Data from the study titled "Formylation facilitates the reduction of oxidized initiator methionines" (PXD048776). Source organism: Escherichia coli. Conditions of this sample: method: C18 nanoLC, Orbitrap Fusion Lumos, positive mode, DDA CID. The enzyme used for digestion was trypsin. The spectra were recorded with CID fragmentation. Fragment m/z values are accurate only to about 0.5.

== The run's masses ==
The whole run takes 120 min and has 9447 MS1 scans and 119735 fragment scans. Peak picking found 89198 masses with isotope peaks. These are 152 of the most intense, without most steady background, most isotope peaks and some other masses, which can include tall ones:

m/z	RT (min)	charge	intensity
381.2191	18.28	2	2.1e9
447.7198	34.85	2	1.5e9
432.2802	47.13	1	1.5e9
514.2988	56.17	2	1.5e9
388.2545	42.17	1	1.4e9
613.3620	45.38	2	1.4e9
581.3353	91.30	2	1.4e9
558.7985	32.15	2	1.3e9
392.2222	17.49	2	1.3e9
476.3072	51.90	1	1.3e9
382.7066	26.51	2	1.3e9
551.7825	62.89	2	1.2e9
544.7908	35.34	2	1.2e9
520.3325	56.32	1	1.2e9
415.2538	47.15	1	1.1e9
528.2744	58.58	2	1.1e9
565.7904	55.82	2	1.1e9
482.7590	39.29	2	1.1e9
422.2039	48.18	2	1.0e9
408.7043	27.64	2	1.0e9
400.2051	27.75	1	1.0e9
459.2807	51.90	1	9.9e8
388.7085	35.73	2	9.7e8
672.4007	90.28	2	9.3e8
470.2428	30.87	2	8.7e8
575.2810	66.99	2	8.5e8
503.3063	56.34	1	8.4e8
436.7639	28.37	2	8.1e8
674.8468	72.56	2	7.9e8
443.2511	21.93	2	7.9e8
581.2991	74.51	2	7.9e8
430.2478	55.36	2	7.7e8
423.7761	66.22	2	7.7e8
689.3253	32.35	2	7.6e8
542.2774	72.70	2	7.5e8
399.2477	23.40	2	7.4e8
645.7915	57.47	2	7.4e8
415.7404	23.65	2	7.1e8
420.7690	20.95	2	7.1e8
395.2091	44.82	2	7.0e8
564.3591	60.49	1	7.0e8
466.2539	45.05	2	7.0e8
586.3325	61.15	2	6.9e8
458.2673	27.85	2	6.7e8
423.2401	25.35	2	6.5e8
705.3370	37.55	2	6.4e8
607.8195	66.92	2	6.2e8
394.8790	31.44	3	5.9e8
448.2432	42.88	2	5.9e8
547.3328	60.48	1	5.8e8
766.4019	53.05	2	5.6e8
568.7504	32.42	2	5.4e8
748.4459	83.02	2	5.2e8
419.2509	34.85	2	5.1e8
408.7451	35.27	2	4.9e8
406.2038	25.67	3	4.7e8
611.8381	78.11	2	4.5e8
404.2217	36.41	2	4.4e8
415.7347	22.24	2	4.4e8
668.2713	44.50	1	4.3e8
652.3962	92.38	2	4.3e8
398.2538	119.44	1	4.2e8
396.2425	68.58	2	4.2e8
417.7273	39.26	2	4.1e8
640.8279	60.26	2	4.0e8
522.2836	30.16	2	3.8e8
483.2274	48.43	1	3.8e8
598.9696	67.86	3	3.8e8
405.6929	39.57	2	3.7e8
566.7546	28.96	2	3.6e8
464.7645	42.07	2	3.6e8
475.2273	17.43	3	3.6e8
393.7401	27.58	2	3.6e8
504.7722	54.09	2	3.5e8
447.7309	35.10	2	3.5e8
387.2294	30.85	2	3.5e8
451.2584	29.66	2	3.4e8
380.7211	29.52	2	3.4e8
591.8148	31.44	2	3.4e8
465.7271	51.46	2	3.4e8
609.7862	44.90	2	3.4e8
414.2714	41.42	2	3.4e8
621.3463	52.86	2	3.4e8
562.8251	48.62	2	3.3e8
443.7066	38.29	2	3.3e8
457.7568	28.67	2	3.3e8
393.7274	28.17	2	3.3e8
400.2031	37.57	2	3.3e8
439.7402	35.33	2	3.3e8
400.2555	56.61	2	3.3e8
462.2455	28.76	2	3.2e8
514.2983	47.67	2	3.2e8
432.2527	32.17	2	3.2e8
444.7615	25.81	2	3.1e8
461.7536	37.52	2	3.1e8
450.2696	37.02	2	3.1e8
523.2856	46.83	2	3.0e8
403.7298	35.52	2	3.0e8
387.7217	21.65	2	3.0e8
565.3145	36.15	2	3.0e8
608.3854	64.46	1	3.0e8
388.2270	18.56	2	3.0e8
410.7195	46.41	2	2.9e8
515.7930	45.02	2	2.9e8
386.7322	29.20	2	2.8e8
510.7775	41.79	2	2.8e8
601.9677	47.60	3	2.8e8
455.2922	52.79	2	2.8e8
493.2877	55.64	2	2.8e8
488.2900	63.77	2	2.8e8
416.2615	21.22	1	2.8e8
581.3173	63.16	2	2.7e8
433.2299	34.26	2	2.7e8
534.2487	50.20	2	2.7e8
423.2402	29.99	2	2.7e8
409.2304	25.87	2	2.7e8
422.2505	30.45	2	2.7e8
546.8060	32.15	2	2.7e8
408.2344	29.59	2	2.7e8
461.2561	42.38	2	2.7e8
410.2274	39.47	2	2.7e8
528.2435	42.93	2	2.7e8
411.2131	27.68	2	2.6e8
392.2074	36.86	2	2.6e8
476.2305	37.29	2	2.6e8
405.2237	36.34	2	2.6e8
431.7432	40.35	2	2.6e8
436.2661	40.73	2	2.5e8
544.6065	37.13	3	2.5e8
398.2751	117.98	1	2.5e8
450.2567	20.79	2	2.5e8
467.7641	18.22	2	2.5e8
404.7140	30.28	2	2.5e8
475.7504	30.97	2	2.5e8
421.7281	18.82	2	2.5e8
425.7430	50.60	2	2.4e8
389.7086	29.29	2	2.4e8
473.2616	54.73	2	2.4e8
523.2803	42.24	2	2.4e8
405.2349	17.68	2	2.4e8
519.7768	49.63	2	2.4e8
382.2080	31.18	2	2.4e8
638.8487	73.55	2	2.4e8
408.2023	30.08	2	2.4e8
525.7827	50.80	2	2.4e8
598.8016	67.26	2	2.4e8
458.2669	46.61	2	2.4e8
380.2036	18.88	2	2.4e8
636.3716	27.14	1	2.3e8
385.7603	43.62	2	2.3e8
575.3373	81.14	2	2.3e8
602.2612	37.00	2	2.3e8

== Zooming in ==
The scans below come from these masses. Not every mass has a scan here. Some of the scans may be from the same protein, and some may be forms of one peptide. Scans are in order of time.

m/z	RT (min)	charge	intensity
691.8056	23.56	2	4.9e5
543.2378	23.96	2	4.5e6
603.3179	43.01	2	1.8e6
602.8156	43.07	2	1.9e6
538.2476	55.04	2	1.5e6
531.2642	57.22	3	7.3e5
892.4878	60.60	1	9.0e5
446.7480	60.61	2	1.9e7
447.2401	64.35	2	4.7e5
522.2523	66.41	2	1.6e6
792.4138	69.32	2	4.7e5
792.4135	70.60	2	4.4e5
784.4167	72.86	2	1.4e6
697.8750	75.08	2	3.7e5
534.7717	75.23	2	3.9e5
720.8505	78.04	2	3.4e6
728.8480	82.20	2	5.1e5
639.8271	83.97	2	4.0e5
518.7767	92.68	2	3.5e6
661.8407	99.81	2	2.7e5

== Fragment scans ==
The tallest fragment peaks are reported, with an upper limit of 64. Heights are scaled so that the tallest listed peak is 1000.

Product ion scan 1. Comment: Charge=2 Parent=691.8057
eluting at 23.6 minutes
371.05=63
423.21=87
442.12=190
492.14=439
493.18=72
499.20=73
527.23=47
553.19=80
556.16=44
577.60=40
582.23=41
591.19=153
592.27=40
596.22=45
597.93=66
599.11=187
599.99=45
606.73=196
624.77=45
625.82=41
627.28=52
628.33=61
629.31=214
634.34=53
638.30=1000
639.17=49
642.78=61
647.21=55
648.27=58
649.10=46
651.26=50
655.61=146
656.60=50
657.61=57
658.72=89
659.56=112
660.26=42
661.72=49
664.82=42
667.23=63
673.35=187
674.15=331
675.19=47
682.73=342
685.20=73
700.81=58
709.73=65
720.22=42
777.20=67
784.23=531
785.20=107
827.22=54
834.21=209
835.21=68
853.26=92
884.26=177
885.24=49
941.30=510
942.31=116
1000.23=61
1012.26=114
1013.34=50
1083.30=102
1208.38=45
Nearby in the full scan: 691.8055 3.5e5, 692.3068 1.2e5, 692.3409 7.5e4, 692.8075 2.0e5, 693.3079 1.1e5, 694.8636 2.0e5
Putative peptide: AVEAAGGEVC[+57.0215]M[+31.9898]TR
Certainty: 85%
Also possible: something unlisted - 15%
Protein: 3-deoxy-manno-octulosonate cytidylyltransferase (kdsB, P04951)
Peak identities: 784.23 = b9 | 941.30 = y8 | 682.73 = prec-H2O^2 | 606.73 = y11^2 | 442.12 = b5 | 599.11 = y4 | 884.26 = y7 | 942.31 = y8 M+1 | 1012.26 = y9 | 785.20 = b9 M+1 | 1083.30 = y10 | 499.20 = b6 | 685.20 = b8 | 667.23 = b8-H2O | 371.05 = b4 | 827.22 = y6 | 1013.34 = y9 M+1 | 885.24 = y7 M+1 | 599.99 = y4 M+1 | 1208.38 = b12 | 556.16 = b7

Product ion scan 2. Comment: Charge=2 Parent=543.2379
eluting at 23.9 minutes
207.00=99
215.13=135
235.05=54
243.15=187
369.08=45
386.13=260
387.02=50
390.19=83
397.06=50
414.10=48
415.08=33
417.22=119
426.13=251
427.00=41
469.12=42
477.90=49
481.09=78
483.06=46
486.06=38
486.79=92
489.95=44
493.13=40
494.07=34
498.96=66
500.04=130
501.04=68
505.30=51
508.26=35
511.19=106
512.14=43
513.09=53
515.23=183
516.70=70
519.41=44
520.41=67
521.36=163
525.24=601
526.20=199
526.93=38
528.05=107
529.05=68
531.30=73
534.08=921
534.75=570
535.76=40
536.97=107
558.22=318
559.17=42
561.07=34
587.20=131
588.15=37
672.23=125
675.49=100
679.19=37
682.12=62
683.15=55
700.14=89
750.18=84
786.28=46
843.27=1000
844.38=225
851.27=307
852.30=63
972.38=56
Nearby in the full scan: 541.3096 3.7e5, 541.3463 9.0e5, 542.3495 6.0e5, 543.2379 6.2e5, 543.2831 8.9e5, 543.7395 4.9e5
Putative peptide: SFTM[+31.9898]SNPNR
Certainty: 90%
Protein: Aminopeptidase N (pepN, P04825)
Peak identities: 534.08 = prec-H2O^2 | 851.27 = y7 | 386.13 = y3 | 426.13 = y7^2 | 587.20 = y5 | 500.04 = y4 or y8^2 | 672.23 = a6 | 417.22 = y7-H2O^2 | 207.00 = a2 | 700.14 = b6 | 750.18 = y6 | 481.09 = b4-H2O | 852.30 = y7 M+1 | 682.12 = b6-H2O | 235.05 = b2 | 387.02 = y3 M+1 | 483.06 = y4-NH3 | 369.08 = y3-NH3 | 588.15 = y5 M+1

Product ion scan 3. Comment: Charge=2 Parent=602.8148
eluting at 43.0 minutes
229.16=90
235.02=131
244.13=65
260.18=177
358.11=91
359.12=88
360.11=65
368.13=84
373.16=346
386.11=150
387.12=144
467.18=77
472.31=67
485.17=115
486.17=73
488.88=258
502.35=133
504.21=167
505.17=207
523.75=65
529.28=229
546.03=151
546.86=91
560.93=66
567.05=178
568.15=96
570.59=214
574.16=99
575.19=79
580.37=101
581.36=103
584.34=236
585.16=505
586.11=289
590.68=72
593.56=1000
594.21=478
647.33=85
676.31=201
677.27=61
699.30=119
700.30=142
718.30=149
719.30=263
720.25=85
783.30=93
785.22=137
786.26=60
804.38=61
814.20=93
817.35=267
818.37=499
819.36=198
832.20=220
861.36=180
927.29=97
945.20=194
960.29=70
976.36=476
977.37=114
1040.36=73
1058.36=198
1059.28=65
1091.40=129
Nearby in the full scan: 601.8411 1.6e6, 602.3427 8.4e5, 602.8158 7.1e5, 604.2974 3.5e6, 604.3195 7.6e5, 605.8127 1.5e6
Putative peptide: IDDGQM[+15.9949]GVILK
Certainty: 99%
Protein: tRNA sulfurtransferase (thiI, P77718)
Peak identities: 593.56 = prec-H2O^2 | 976.36 = y9 | 373.16 = y3 | 488.88 = y9^2 | 529.28 = y5 | 832.20 = b8 | 676.31 = y6 | 1058.36 = b10 | 945.20 = b9 | 861.36 = y8 | 260.18 = y2 | 1091.40 = y10 | 977.37 = y9 M+1 | 927.29 = b9-H2O | 814.20 = b8-H2O | 1040.36 = b10-H2O | 472.31 = y4 | 1059.28 = b10 M+1 | 677.27 = y6 M+1 | 804.38 = y7

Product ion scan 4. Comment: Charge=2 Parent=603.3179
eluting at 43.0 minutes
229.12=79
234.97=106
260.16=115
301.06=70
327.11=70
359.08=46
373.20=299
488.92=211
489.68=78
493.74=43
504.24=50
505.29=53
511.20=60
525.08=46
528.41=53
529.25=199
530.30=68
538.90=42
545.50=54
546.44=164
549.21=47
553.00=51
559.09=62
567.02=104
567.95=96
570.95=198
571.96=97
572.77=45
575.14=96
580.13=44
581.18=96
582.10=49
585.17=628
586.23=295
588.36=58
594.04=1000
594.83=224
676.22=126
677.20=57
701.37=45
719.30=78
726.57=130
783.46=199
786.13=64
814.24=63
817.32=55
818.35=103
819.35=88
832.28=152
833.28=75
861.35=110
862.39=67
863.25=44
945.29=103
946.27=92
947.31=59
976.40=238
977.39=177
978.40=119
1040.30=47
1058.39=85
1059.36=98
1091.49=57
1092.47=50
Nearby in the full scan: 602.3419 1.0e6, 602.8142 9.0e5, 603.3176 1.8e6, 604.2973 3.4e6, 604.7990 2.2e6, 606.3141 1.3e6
Putative peptide: IDDGQM[+15.9949]GVILK isolated at M+1
Certainty: 99%
Protein: tRNA sulfurtransferase (thiI, P77718)
Peak identities: 594.04 = prec-H2O^2 | 373.20 = y3 | 976.40 = y9 | 488.92 = y9^2 | 529.25 = y5 | 977.39 = y9 M+1 | 546.44 = y10^2 | 832.28 = b8 | 676.22 = b6 | 260.16 = y2 | 861.35 = y8 | 945.29 = b9 | 1058.39 = b10 | 229.12 = b2 | 833.28 = b8 M+1 | 530.30 = y5 M+1 | 862.39 = y8 M+1 | 814.24 = b8-H2O | 1091.49 = y10 | 677.20 = b6 M+1 | 1092.47 = y10 M+1

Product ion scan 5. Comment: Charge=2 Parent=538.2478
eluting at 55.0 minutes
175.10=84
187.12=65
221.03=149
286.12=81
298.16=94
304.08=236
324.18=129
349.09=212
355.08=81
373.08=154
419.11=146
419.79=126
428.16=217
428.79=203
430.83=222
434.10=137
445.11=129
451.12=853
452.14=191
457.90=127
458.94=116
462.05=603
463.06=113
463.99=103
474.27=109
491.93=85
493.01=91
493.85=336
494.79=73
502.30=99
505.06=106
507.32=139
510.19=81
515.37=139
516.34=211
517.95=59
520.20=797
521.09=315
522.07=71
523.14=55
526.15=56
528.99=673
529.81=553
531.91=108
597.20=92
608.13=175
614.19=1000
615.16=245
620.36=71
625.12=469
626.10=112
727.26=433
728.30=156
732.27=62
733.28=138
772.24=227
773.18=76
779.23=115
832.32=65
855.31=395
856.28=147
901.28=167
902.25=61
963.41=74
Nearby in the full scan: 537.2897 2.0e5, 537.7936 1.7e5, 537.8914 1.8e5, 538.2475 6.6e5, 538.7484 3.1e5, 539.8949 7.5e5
Putative peptide: GM[+31.9898]QLYFER
Certainty: 85%
Also possible: something unlisted - 15%
Protein: Aminopeptidase N (pepN, P04825)
Peak identities: 614.19 = y4 | 451.12 = y3 | 528.99 = prec-H2O^2 | 462.05 = b4 | 625.12 = b5 | 727.26 = y5 | 855.31 = y6 | 615.16 = y4 M+1 | 304.08 = y2 | 772.24 = b6 | 428.16 = y6^2 | 349.09 = b3 | 452.14 = y3 M+1 | 608.13 = b5-NH3 | 901.28 = b7 | 728.30 = y5 M+1 | 221.03 = b2 | 856.28 = y6 M+1 | 434.10 = y3-NH3 or a4 | 445.11 = b4-NH3 | 463.06 = b4 M+1 | 626.10 = b5 M+1 | 597.20 = y4-NH3 or a5 | 175.10 = y1 | 773.18 = b6 M+1 | 902.25 = b7 M+1

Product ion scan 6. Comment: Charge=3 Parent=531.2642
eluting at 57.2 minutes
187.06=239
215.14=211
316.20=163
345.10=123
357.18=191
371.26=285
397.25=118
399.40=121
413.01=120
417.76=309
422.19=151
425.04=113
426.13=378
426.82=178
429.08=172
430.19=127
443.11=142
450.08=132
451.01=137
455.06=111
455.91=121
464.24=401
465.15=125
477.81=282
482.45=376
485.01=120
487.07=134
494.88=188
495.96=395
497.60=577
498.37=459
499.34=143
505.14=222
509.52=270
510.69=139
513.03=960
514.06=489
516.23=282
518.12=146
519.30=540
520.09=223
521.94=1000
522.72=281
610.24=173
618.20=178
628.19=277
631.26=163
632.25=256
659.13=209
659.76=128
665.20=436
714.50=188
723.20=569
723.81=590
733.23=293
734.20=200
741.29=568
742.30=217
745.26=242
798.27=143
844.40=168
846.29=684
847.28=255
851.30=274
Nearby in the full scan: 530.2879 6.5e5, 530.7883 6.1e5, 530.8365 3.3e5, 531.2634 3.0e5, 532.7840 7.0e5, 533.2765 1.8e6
Putative peptide: M[+15.9949]IH[+15.9949]TLLGEENFQK
Certainty: 65%
Also possible: something unlisted - 35%
Protein: Aminopeptidase N (pepN, P04825), if the peptide is right
Peak identities: 723.81 = b12^2 | 741.29 = b6 | 665.20 = y5 | 464.24 = b8^2 | 426.13 = y7^2 | 482.45 = y12^3 or y8^2 | 371.26 = b6^2 | 628.19 = b5 | 851.30 = y7 | 742.30 = b6 M+1 | 659.13 = b11^2 | 610.24 = b5-H2O | 422.19 = y3 | 798.27 = b7

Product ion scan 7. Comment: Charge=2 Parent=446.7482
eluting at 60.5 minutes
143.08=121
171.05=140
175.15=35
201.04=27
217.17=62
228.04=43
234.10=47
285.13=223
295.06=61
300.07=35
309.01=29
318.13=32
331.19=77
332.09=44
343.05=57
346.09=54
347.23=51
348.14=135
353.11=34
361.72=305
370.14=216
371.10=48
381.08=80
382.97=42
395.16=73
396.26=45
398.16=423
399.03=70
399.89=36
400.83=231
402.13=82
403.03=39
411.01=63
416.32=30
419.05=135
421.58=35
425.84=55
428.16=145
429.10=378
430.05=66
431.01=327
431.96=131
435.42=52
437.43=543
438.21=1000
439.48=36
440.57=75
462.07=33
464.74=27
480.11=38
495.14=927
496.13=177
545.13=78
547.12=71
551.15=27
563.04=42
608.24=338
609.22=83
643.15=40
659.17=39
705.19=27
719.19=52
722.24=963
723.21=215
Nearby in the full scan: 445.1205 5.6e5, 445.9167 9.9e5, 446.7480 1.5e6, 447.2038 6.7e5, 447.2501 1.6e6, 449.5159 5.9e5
Putative peptide: GLNIFNSK
Certainty: 99%
Protein: Aminopeptidase N (pepN, P04825)
Peak identities: 438.21 = prec-H2O^2 | 722.24 = y6 | 495.14 = y4 | 398.16 = b4 | 608.24 = y5 | 361.72 = y6^2 | 285.13 = b3 | 370.14 = a4 | 723.21 = y6 M+1 | 496.13 = y4 M+1 | 171.05 = b2 | 348.14 = y3 | 143.08 = a2 | 609.22 = y5 M+1 | 381.08 = b4-NH3 | 545.13 = b5 | 399.03 = b4 M+1 | 234.10 = y2

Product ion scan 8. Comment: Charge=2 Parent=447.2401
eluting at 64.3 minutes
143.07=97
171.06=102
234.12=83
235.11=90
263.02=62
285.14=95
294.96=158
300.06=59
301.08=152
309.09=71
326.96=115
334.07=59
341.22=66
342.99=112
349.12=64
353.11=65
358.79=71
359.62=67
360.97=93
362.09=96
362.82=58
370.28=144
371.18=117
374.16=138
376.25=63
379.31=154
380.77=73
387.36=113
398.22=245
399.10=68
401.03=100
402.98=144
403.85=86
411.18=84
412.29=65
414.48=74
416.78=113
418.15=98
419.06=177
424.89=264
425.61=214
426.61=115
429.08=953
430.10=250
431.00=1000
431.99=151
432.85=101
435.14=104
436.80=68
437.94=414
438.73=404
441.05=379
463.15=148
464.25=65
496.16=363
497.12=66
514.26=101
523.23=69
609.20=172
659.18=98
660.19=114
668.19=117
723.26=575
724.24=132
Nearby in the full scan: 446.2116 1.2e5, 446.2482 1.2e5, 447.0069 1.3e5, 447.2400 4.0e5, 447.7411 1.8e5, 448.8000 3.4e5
Relative to scan 7, this peptide measures about 0.98 Da heavier. Recurring here: that scan's b2, b3, b4, y2 and y6^2.
Putative peptide: GLNIFN[+0.9840]SK
Certainty: 95%
Protein: Aminopeptidase N (pepN, P04825)
Peak identities: 723.26 = y6 | 437.94 = prec-H2O^2 | 496.16 = y4 | 398.22 = b4 | 609.20 = y5 | 724.24 = y6 M+1 | 660.19 = b6 | 171.06 = b2 | 143.07 = a2 | 362.09 = y6^2 | 285.14 = b3 | 234.12 = y2 | 399.10 = b4 M+1 | 497.12 = y4 M+1 | 349.12 = y3

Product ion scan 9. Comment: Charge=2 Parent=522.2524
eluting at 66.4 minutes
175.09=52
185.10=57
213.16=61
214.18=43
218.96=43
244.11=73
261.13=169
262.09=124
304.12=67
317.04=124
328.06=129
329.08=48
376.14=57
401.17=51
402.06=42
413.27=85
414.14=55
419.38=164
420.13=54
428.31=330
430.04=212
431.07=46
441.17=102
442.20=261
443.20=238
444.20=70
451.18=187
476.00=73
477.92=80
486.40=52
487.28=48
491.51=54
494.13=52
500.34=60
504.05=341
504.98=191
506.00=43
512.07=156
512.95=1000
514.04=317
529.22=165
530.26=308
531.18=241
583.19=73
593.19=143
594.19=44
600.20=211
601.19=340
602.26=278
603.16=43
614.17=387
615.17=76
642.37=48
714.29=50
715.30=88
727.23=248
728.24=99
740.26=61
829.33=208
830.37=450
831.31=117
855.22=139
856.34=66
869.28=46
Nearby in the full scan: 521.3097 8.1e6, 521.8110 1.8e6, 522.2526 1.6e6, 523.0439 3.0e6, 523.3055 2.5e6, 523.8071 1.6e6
Relative to scan 5, this peptide measures about 31.99 Da lighter. Recurring here: that scan's y1, y2, y3, y4, y5, y6 and y6^2. Shifted by that mass: that scan's b3 to 317.04, b4 to 430.04, b5 to 593.19, b6 to 740.26, b7 to 869.28.
Putative peptide: GMQLYFER
Certainty: 99%
Protein: Aminopeptidase N (pepN, P04825)
Peak identities: 512.95 = prec-H2O^2 | 614.17 = y4 | 428.31 = y6^2 | 727.23 = y5 | 430.04 = b4 | 451.18 = y3 | 593.19 = b5 | 855.22 = y6 | 317.04 = b3 | 728.24 = y5 M+1 | 615.17 = y4 M+1 | 304.12 = y2 | 856.34 = y6 M+1 | 740.26 = b6 | 175.09 = y1 | 431.07 = b4 M+1 | 869.28 = b7 | 594.19 = b5 M+1

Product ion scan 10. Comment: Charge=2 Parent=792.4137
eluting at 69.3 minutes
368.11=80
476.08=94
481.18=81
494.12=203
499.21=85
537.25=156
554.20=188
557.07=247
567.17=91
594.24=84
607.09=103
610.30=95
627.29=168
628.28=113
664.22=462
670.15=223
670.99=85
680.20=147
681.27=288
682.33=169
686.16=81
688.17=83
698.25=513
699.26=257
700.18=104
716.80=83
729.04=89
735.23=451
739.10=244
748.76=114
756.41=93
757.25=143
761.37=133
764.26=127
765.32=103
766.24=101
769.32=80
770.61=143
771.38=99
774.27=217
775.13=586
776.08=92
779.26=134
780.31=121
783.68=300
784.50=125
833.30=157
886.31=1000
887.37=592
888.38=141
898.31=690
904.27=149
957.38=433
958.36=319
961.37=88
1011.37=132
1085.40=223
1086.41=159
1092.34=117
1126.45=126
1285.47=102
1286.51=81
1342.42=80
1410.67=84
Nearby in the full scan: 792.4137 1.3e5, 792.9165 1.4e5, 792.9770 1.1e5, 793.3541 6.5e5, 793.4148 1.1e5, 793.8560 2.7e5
Putative peptide: NALSLQAP[+15.9949]C[+57.0215]PDIIR
Certainty: 25%
Also possible: NALSLQAPC[+57.0215]P[+15.9949]DIIR - 15%; something unlisted - 60%
Protein: L-fucose mutarotase (fucU, P0AEP0), if the peptide is right
Peak identities (first sequence): 886.31 = y7 | 887.37 = y7 M+1 | 698.25 = b7 | 735.23 = y13^2 | 957.38 = y8 | 958.36 = y8 M+1 | 681.27 = b7-NH3 | 699.26 = b7 M+1 | 1085.40 = y9 | 627.29 = b6 | 1086.41 = y9 M+1 | 680.20 = b7-H2O | 1285.47 = y11 | 610.30 = b6-NH3 | 499.21 = b5 | 481.18 = b5-H2O | 1286.51 = y11 M+1 | 368.11 = b4-H2O

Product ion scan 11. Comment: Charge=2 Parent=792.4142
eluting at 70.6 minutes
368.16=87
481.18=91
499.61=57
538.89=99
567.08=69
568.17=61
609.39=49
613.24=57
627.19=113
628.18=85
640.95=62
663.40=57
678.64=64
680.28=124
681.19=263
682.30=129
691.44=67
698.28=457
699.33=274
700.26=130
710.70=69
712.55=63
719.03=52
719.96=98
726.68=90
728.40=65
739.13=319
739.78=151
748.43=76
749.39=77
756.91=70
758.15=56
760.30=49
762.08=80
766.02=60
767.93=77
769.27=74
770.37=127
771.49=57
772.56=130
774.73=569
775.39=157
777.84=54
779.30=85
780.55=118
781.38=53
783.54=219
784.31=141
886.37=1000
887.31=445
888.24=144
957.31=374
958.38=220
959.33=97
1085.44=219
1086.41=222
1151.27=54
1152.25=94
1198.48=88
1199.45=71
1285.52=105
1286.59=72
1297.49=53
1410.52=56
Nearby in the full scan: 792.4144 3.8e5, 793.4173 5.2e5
Putative peptide: NALSLQAP[+15.9949]C[+57.0215]PDIIR
Certainty: 50%
Also possible: NALSLQAPC[+57.0215]P[+15.9949]DIIR - 25%; something unlisted - 25%
Protein: L-fucose mutarotase (fucU, P0AEP0), if the peptide is right
Peak identities (first sequence): 886.37 = y7 | 698.28 = b7 | 887.31 = y7 M+1 | 957.31 = y8 | 681.19 = b7-NH3 | 958.38 = y8 M+1 | 783.54 = prec-H2O^2 | 1085.44 = y9 | 682.30 = b7-NH3 M+1 | 680.28 = b7-H2O | 627.19 = b6 | 1285.52 = y11 | 481.18 = b5-H2O | 1198.48 = y10 | 368.16 = b4-H2O | 1286.59 = y11 M+1 | 1199.45 = y10 M+1 | 613.24 = y5

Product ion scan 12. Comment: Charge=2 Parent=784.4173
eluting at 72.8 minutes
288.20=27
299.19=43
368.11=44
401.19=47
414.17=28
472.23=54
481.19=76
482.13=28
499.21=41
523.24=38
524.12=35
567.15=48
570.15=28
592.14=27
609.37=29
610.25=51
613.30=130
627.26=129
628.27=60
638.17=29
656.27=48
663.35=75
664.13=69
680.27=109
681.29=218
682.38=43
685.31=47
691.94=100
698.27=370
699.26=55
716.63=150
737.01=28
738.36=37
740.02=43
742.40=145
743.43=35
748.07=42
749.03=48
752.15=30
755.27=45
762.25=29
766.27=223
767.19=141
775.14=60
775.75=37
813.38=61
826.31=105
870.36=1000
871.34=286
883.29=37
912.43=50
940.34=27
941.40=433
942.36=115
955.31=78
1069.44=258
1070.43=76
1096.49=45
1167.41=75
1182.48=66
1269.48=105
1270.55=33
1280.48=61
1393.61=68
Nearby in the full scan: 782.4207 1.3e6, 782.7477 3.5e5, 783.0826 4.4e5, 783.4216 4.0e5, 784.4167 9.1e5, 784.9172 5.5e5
Putative peptide: NALSLQAPC[+57.0215]PDIIR
Certainty: 99%
Protein: L-fucose mutarotase (fucU, P0AEP0)
Peak identities: 870.36 = y7 | 941.40 = y8 | 698.27 = b7 | 871.34 = y7 M+1 | 1069.44 = y9 | 681.29 = b7-NH3 | 613.30 = y5 | 627.26 = b6 | 942.36 = y8 M+1 | 680.27 = b7-H2O | 1269.48 = y11 | 691.94 = y12^2 | 955.31 = b9 | 481.19 = b5-H2O | 1070.43 = y9 M+1 | 1167.41 = b11 | 1393.61 = b13 | 1182.48 = y10 | 1280.48 = b12 | 628.27 = b6 M+1 | 699.26 = b7 M+1 | 610.25 = b6-NH3 | 401.19 = y3 | 755.27 = y6-H2O | 368.11 = b4-H2O | 682.38 = b7-NH3 M+1 | 299.19 = b3 | 1270.55 = y11 M+1 | 609.37 = b6-H2O | 288.20 = y2

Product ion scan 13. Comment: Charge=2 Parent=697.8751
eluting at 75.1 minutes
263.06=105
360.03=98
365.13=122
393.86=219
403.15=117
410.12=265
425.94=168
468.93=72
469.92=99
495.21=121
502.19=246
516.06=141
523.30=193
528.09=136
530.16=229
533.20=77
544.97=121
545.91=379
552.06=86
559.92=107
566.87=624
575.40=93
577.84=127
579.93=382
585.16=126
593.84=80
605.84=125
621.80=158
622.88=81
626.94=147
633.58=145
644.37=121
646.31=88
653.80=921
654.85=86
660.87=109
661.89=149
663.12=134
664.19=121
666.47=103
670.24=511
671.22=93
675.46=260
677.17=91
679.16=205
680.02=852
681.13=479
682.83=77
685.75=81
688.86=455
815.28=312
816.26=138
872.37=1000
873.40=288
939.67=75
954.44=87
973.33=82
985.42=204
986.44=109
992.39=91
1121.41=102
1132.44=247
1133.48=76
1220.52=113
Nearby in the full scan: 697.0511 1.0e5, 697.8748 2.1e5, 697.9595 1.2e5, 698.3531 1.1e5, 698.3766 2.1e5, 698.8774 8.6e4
Putative peptide: YVFLGGNQLEVR
Certainty: 99%
Protein: tRNA 5-methylaminomethyl-2-thiouridine biosynthesis bifunctional protein MnmC (mnmC, P77182)
Peak identities: 872.37 = y8 | 566.87 = y10^2 | 688.86 = prec-H2O^2 | 815.28 = y7 | 873.40 = y8 M+1 | 410.12 = b3 | 1132.44 = y10 | 985.42 = y9 | 523.30 = b4 | 516.06 = y4 | 816.26 = y7 M+1 | 495.21 = a4 | 644.37 = y5 | 403.15 = y3 | 1220.52 = b11 | 986.44 = y9 M+1 | 263.06 = b2 | 1121.41 = b10 | 992.39 = b9 | 1133.48 = y10 M+1

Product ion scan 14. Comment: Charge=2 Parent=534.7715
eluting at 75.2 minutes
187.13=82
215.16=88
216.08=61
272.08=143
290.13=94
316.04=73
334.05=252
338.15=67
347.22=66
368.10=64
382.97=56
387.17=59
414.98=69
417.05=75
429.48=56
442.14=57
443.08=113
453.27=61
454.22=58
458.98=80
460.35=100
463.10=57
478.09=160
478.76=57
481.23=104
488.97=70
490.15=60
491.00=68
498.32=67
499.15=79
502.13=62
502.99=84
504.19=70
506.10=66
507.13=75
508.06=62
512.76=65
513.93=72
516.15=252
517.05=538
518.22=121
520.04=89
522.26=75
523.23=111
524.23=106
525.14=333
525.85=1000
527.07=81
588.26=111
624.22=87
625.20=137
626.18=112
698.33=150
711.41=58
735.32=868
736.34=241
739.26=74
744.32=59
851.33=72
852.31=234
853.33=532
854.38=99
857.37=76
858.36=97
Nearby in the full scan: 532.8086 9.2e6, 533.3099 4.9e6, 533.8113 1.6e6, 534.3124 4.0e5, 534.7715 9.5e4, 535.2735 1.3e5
Putative peptide: DW[+31.9898]FQLSLK
Certainty: 90%
Protein: Aminopeptidase N (pepN, P04825)
Peak identities: 525.85 = prec-H2O^2 | 735.32 = y6 | 334.05 = b2 | 736.34 = y6 M+1 | 588.26 = y5 | 481.23 = b3 | 460.35 = y4 | 316.04 = b2-H2O | 347.22 = y3 | 453.27 = a3 | 463.10 = b3-H2O

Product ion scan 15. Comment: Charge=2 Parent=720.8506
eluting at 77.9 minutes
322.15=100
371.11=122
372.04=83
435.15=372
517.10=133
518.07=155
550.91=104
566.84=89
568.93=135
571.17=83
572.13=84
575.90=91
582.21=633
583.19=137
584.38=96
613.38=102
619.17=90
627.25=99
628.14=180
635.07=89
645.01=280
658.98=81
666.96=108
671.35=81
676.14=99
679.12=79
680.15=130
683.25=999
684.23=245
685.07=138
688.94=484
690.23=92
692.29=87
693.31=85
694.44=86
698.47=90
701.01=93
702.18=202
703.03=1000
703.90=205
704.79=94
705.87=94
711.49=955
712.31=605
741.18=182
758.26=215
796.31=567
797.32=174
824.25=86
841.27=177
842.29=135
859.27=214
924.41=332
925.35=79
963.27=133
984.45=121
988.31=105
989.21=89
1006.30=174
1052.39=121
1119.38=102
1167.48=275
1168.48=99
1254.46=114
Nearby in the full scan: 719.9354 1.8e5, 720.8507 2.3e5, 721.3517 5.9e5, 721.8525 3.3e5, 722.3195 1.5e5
Putative peptide: WSDQQLTFLM[+15.9949]R
Certainty: 99%
Protein: Aminopeptidase N (pepN, P04825)
Peak identities: 683.25 = y5 | 711.49 = prec-H2O^2 | 582.21 = y4 | 796.31 = y6 | 435.15 = y3 | 924.41 = y7 | 1167.48 = y9 | 684.23 = y5 M+1 | 758.26 = b6 | 859.27 = b7 | 741.18 = b6-NH3 | 628.14 = b5-NH3 | 841.27 = b7-H2O | 1006.30 = b8 | 797.32 = y6 M+1 | 583.19 = y4 M+1 | 517.10 = b4 | 371.11 = b3-H2O | 1052.39 = y8 | 1254.46 = y10 | 988.31 = b8-H2O | 1119.38 = b9 | 322.15 = y2 | 1168.48 = y9 M+1 | 627.25 = b5-H2O | 925.35 = y7 M+1

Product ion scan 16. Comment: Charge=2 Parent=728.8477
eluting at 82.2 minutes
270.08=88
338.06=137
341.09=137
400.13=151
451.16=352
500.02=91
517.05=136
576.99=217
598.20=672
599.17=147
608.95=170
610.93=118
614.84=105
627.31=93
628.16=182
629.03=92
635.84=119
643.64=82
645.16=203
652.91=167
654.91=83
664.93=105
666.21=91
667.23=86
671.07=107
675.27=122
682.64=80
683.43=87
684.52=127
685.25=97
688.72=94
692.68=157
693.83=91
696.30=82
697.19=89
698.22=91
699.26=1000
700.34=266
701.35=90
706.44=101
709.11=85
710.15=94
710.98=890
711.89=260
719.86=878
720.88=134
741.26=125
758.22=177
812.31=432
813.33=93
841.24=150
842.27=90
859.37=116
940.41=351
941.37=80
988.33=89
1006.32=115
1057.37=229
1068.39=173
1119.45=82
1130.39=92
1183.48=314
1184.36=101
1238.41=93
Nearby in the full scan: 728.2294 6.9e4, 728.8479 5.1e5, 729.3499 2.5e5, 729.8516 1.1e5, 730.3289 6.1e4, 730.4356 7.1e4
Compared with scan 15, this peptide measures about 15.99 Da heavier. The peaks in common include that scan's b4, b6, b7, b8 and b9. Shifted by that mass: scan 15's y2 to 338.06, y3 to 451.16, y4 to 598.20, y5 to 699.26, y6 to 812.31.
Putative peptide: WSDQQLTFLM[+31.9898]R
Certainty: 90%
Protein: Aminopeptidase N (pepN, P04825)
Peak identities: 699.26 = y5 | 719.86 = prec-H2O^2 | 598.20 = y4 | 812.31 = y6 | 451.16 = y3 | 940.41 = y7 | 1183.48 = y9 | 700.34 = y5 M+1 | 645.16 = b5 | 628.16 = b5-NH3 | 758.22 = b6 | 1068.39 = y8 | 841.24 = b7-H2O | 599.17 = y4 M+1 | 338.06 = y2 | 517.05 = b4 | 741.26 = b6-NH3 | 635.84 = y10^2 | 859.37 = b7 | 1006.32 = b8 | 1184.36 = y9 M+1 | 813.33 = y6 M+1 | 629.03 = b5-NH3 M+1 | 500.02 = b4-NH3 | 988.33 = b8-H2O | 1119.45 = b9 | 941.37 = y7 M+1

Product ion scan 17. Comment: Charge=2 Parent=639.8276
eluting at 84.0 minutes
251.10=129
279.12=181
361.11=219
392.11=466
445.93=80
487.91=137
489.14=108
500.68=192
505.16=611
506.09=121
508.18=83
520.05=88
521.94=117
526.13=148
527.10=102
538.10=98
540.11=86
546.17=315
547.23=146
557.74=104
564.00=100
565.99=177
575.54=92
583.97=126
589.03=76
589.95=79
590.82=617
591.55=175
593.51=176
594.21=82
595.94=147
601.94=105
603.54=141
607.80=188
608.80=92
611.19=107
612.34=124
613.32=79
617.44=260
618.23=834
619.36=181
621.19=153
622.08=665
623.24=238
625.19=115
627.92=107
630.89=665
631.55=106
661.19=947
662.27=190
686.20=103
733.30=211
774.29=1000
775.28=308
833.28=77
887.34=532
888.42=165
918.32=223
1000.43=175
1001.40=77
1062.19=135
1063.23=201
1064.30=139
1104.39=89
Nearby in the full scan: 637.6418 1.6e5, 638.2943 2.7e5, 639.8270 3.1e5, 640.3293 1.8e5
Putative peptide: DYLLIDGQWR
Certainty: 99%
Protein: [Ribosomal protein uS5]-alanine N-acetyltransferase (rimJ, P0A949)
Peak identities: 774.29 = y6 | 661.19 = y5 | 618.23 = b5 | 630.89 = prec-H2O^2 | 505.16 = b4 | 887.34 = y7 | 392.11 = b3 | 546.17 = y4 | 775.28 = y6 M+1 | 918.32 = b8 | 361.11 = y2 | 733.30 = b6 | 500.68 = y8^2 | 662.27 = y5 M+1 | 619.36 = b5 M+1 | 279.12 = b2 | 1000.43 = y8 | 888.42 = y7 M+1 | 547.23 = y4 M+1 | 251.10 = a2 | 506.09 = b4 M+1 | 489.14 = y3 | 1104.39 = b9 | 1001.40 = y8 M+1

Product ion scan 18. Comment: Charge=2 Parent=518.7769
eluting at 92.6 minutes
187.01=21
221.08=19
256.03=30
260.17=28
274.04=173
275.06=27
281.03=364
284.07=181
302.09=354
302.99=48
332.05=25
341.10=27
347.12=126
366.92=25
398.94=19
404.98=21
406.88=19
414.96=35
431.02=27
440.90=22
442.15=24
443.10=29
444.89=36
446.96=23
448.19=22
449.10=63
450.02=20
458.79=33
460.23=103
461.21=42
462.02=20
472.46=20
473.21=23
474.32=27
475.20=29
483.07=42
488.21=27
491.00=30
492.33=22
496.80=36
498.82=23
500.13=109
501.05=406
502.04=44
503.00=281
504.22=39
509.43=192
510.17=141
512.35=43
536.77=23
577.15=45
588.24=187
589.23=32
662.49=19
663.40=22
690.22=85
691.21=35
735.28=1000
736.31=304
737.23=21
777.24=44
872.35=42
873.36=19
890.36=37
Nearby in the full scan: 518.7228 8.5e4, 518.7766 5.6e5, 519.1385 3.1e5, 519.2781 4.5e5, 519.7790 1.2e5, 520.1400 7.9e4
Compared with scan 14, this peptide measures about 31.99 Da lighter. Recurring here: scan 14's y3, y4, y5 and y6. Shifted by that mass: scan 14's b2 to 302.09, b3 to 449.10.
Putative peptide: DWFQLSLK
Certainty: 99%
Protein: Aminopeptidase N (pepN, P04825)
Peak identities: 735.28 = y6 | 302.09 = b2 | 736.31 = y6 M+1 | 509.43 = prec-H2O^2 | 588.24 = y5 | 284.07 = b2-H2O | 274.04 = a2 | 347.12 = y3 | 460.23 = y4 | 690.22 = b5 | 449.10 = b3 | 577.15 = b4 | 777.24 = b6 | 872.35 = b7-H2O | 890.36 = b7 | 691.21 = b5 M+1 | 589.23 = y5 M+1 | 260.17 = y2 | 431.02 = b3-H2O | 442.15 = y4-H2O | 450.02 = b3 M+1

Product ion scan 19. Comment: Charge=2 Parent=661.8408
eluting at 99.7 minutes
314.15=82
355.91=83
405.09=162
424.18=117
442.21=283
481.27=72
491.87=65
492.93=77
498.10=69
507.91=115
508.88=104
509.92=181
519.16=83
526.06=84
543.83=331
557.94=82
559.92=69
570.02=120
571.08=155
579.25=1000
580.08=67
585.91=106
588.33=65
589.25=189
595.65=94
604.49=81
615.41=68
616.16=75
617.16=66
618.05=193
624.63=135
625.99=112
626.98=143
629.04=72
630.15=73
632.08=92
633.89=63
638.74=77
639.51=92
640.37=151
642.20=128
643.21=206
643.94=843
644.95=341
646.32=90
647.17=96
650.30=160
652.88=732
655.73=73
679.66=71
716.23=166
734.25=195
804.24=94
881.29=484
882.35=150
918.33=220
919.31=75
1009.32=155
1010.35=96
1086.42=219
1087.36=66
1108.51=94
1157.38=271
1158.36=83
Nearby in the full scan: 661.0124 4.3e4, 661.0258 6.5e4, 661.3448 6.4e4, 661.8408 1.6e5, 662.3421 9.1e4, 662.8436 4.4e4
Putative peptide: SLIGAFAGSNPAAF
Certainty: 99%
Protein: Aminopeptidase N (pepN, P04825)
Peak identities: 652.88 = prec-H2O^2 | 881.29 = y9 | 442.21 = b5 | 1157.38 = b13 | 918.33 = b10 | 1086.42 = b12 | 734.25 = y8 | 589.25 = b6 | 716.23 = y8-H2O | 405.09 = y4 | 1009.32 = y11 | 882.35 = y9 M+1 | 642.20 = b7-H2O | 424.18 = b5-H2O | 1010.35 = y11 M+1 | 804.24 = b9 | 519.16 = y5 | 1158.36 = b13 M+1 | 314.15 = b3 | 919.31 = b10 M+1 | 1087.36 = b12 M+1

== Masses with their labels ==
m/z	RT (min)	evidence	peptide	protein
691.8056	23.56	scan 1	AVEAAGGEVC[+57.0215]M[+31.9898]TR	kdsB
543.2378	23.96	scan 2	SFTM[+31.9898]SNPNR	pepN
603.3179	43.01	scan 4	IDDGQM[+15.9949]GVILK isolated at M+1	thiI
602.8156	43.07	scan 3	IDDGQM[+15.9949]GVILK	thiI
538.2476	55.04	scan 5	GM[+31.9898]QLYFER	pepN
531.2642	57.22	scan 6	M[+15.9949]IH[+15.9949]TLLGEENFQK (uncertain)	pepN, if the peptide is right
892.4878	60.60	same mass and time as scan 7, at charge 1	GLNIFNSK	pepN
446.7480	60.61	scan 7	GLNIFNSK	pepN
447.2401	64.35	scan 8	GLNIFN[+0.9840]SK	pepN
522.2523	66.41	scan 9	GMQLYFER	pepN
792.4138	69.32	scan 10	NALSLQAP[+15.9949]C[+57.0215]PDIIR (only a guess)	fucU, if the peptide is right
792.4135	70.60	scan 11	NALSLQAP[+15.9949]C[+57.0215]PDIIR (only a guess)	fucU, if the peptide is right
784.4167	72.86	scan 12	NALSLQAPC[+57.0215]PDIIR	fucU
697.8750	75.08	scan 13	YVFLGGNQLEVR	mnmC
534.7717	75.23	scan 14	DW[+31.9898]FQLSLK	pepN
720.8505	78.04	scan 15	WSDQQLTFLM[+15.9949]R	pepN
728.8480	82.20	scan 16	WSDQQLTFLM[+31.9898]R	pepN
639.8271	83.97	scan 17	DYLLIDGQWR	rimJ
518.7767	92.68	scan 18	DWFQLSLK	pepN
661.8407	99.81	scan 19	SLIGAFAGSNPAAF	pepN

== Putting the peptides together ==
- Scans 2, 5, 7, 8, 9, 14, 15, 16, 18 and 19: 6 peptides of Aminopeptidase N (pepN, P04825). These scans cover residues 267-274, 312-319, 403-410, 546-556, 773-781 and 784-797 of its 870 residues. Scan 6 may belong here too.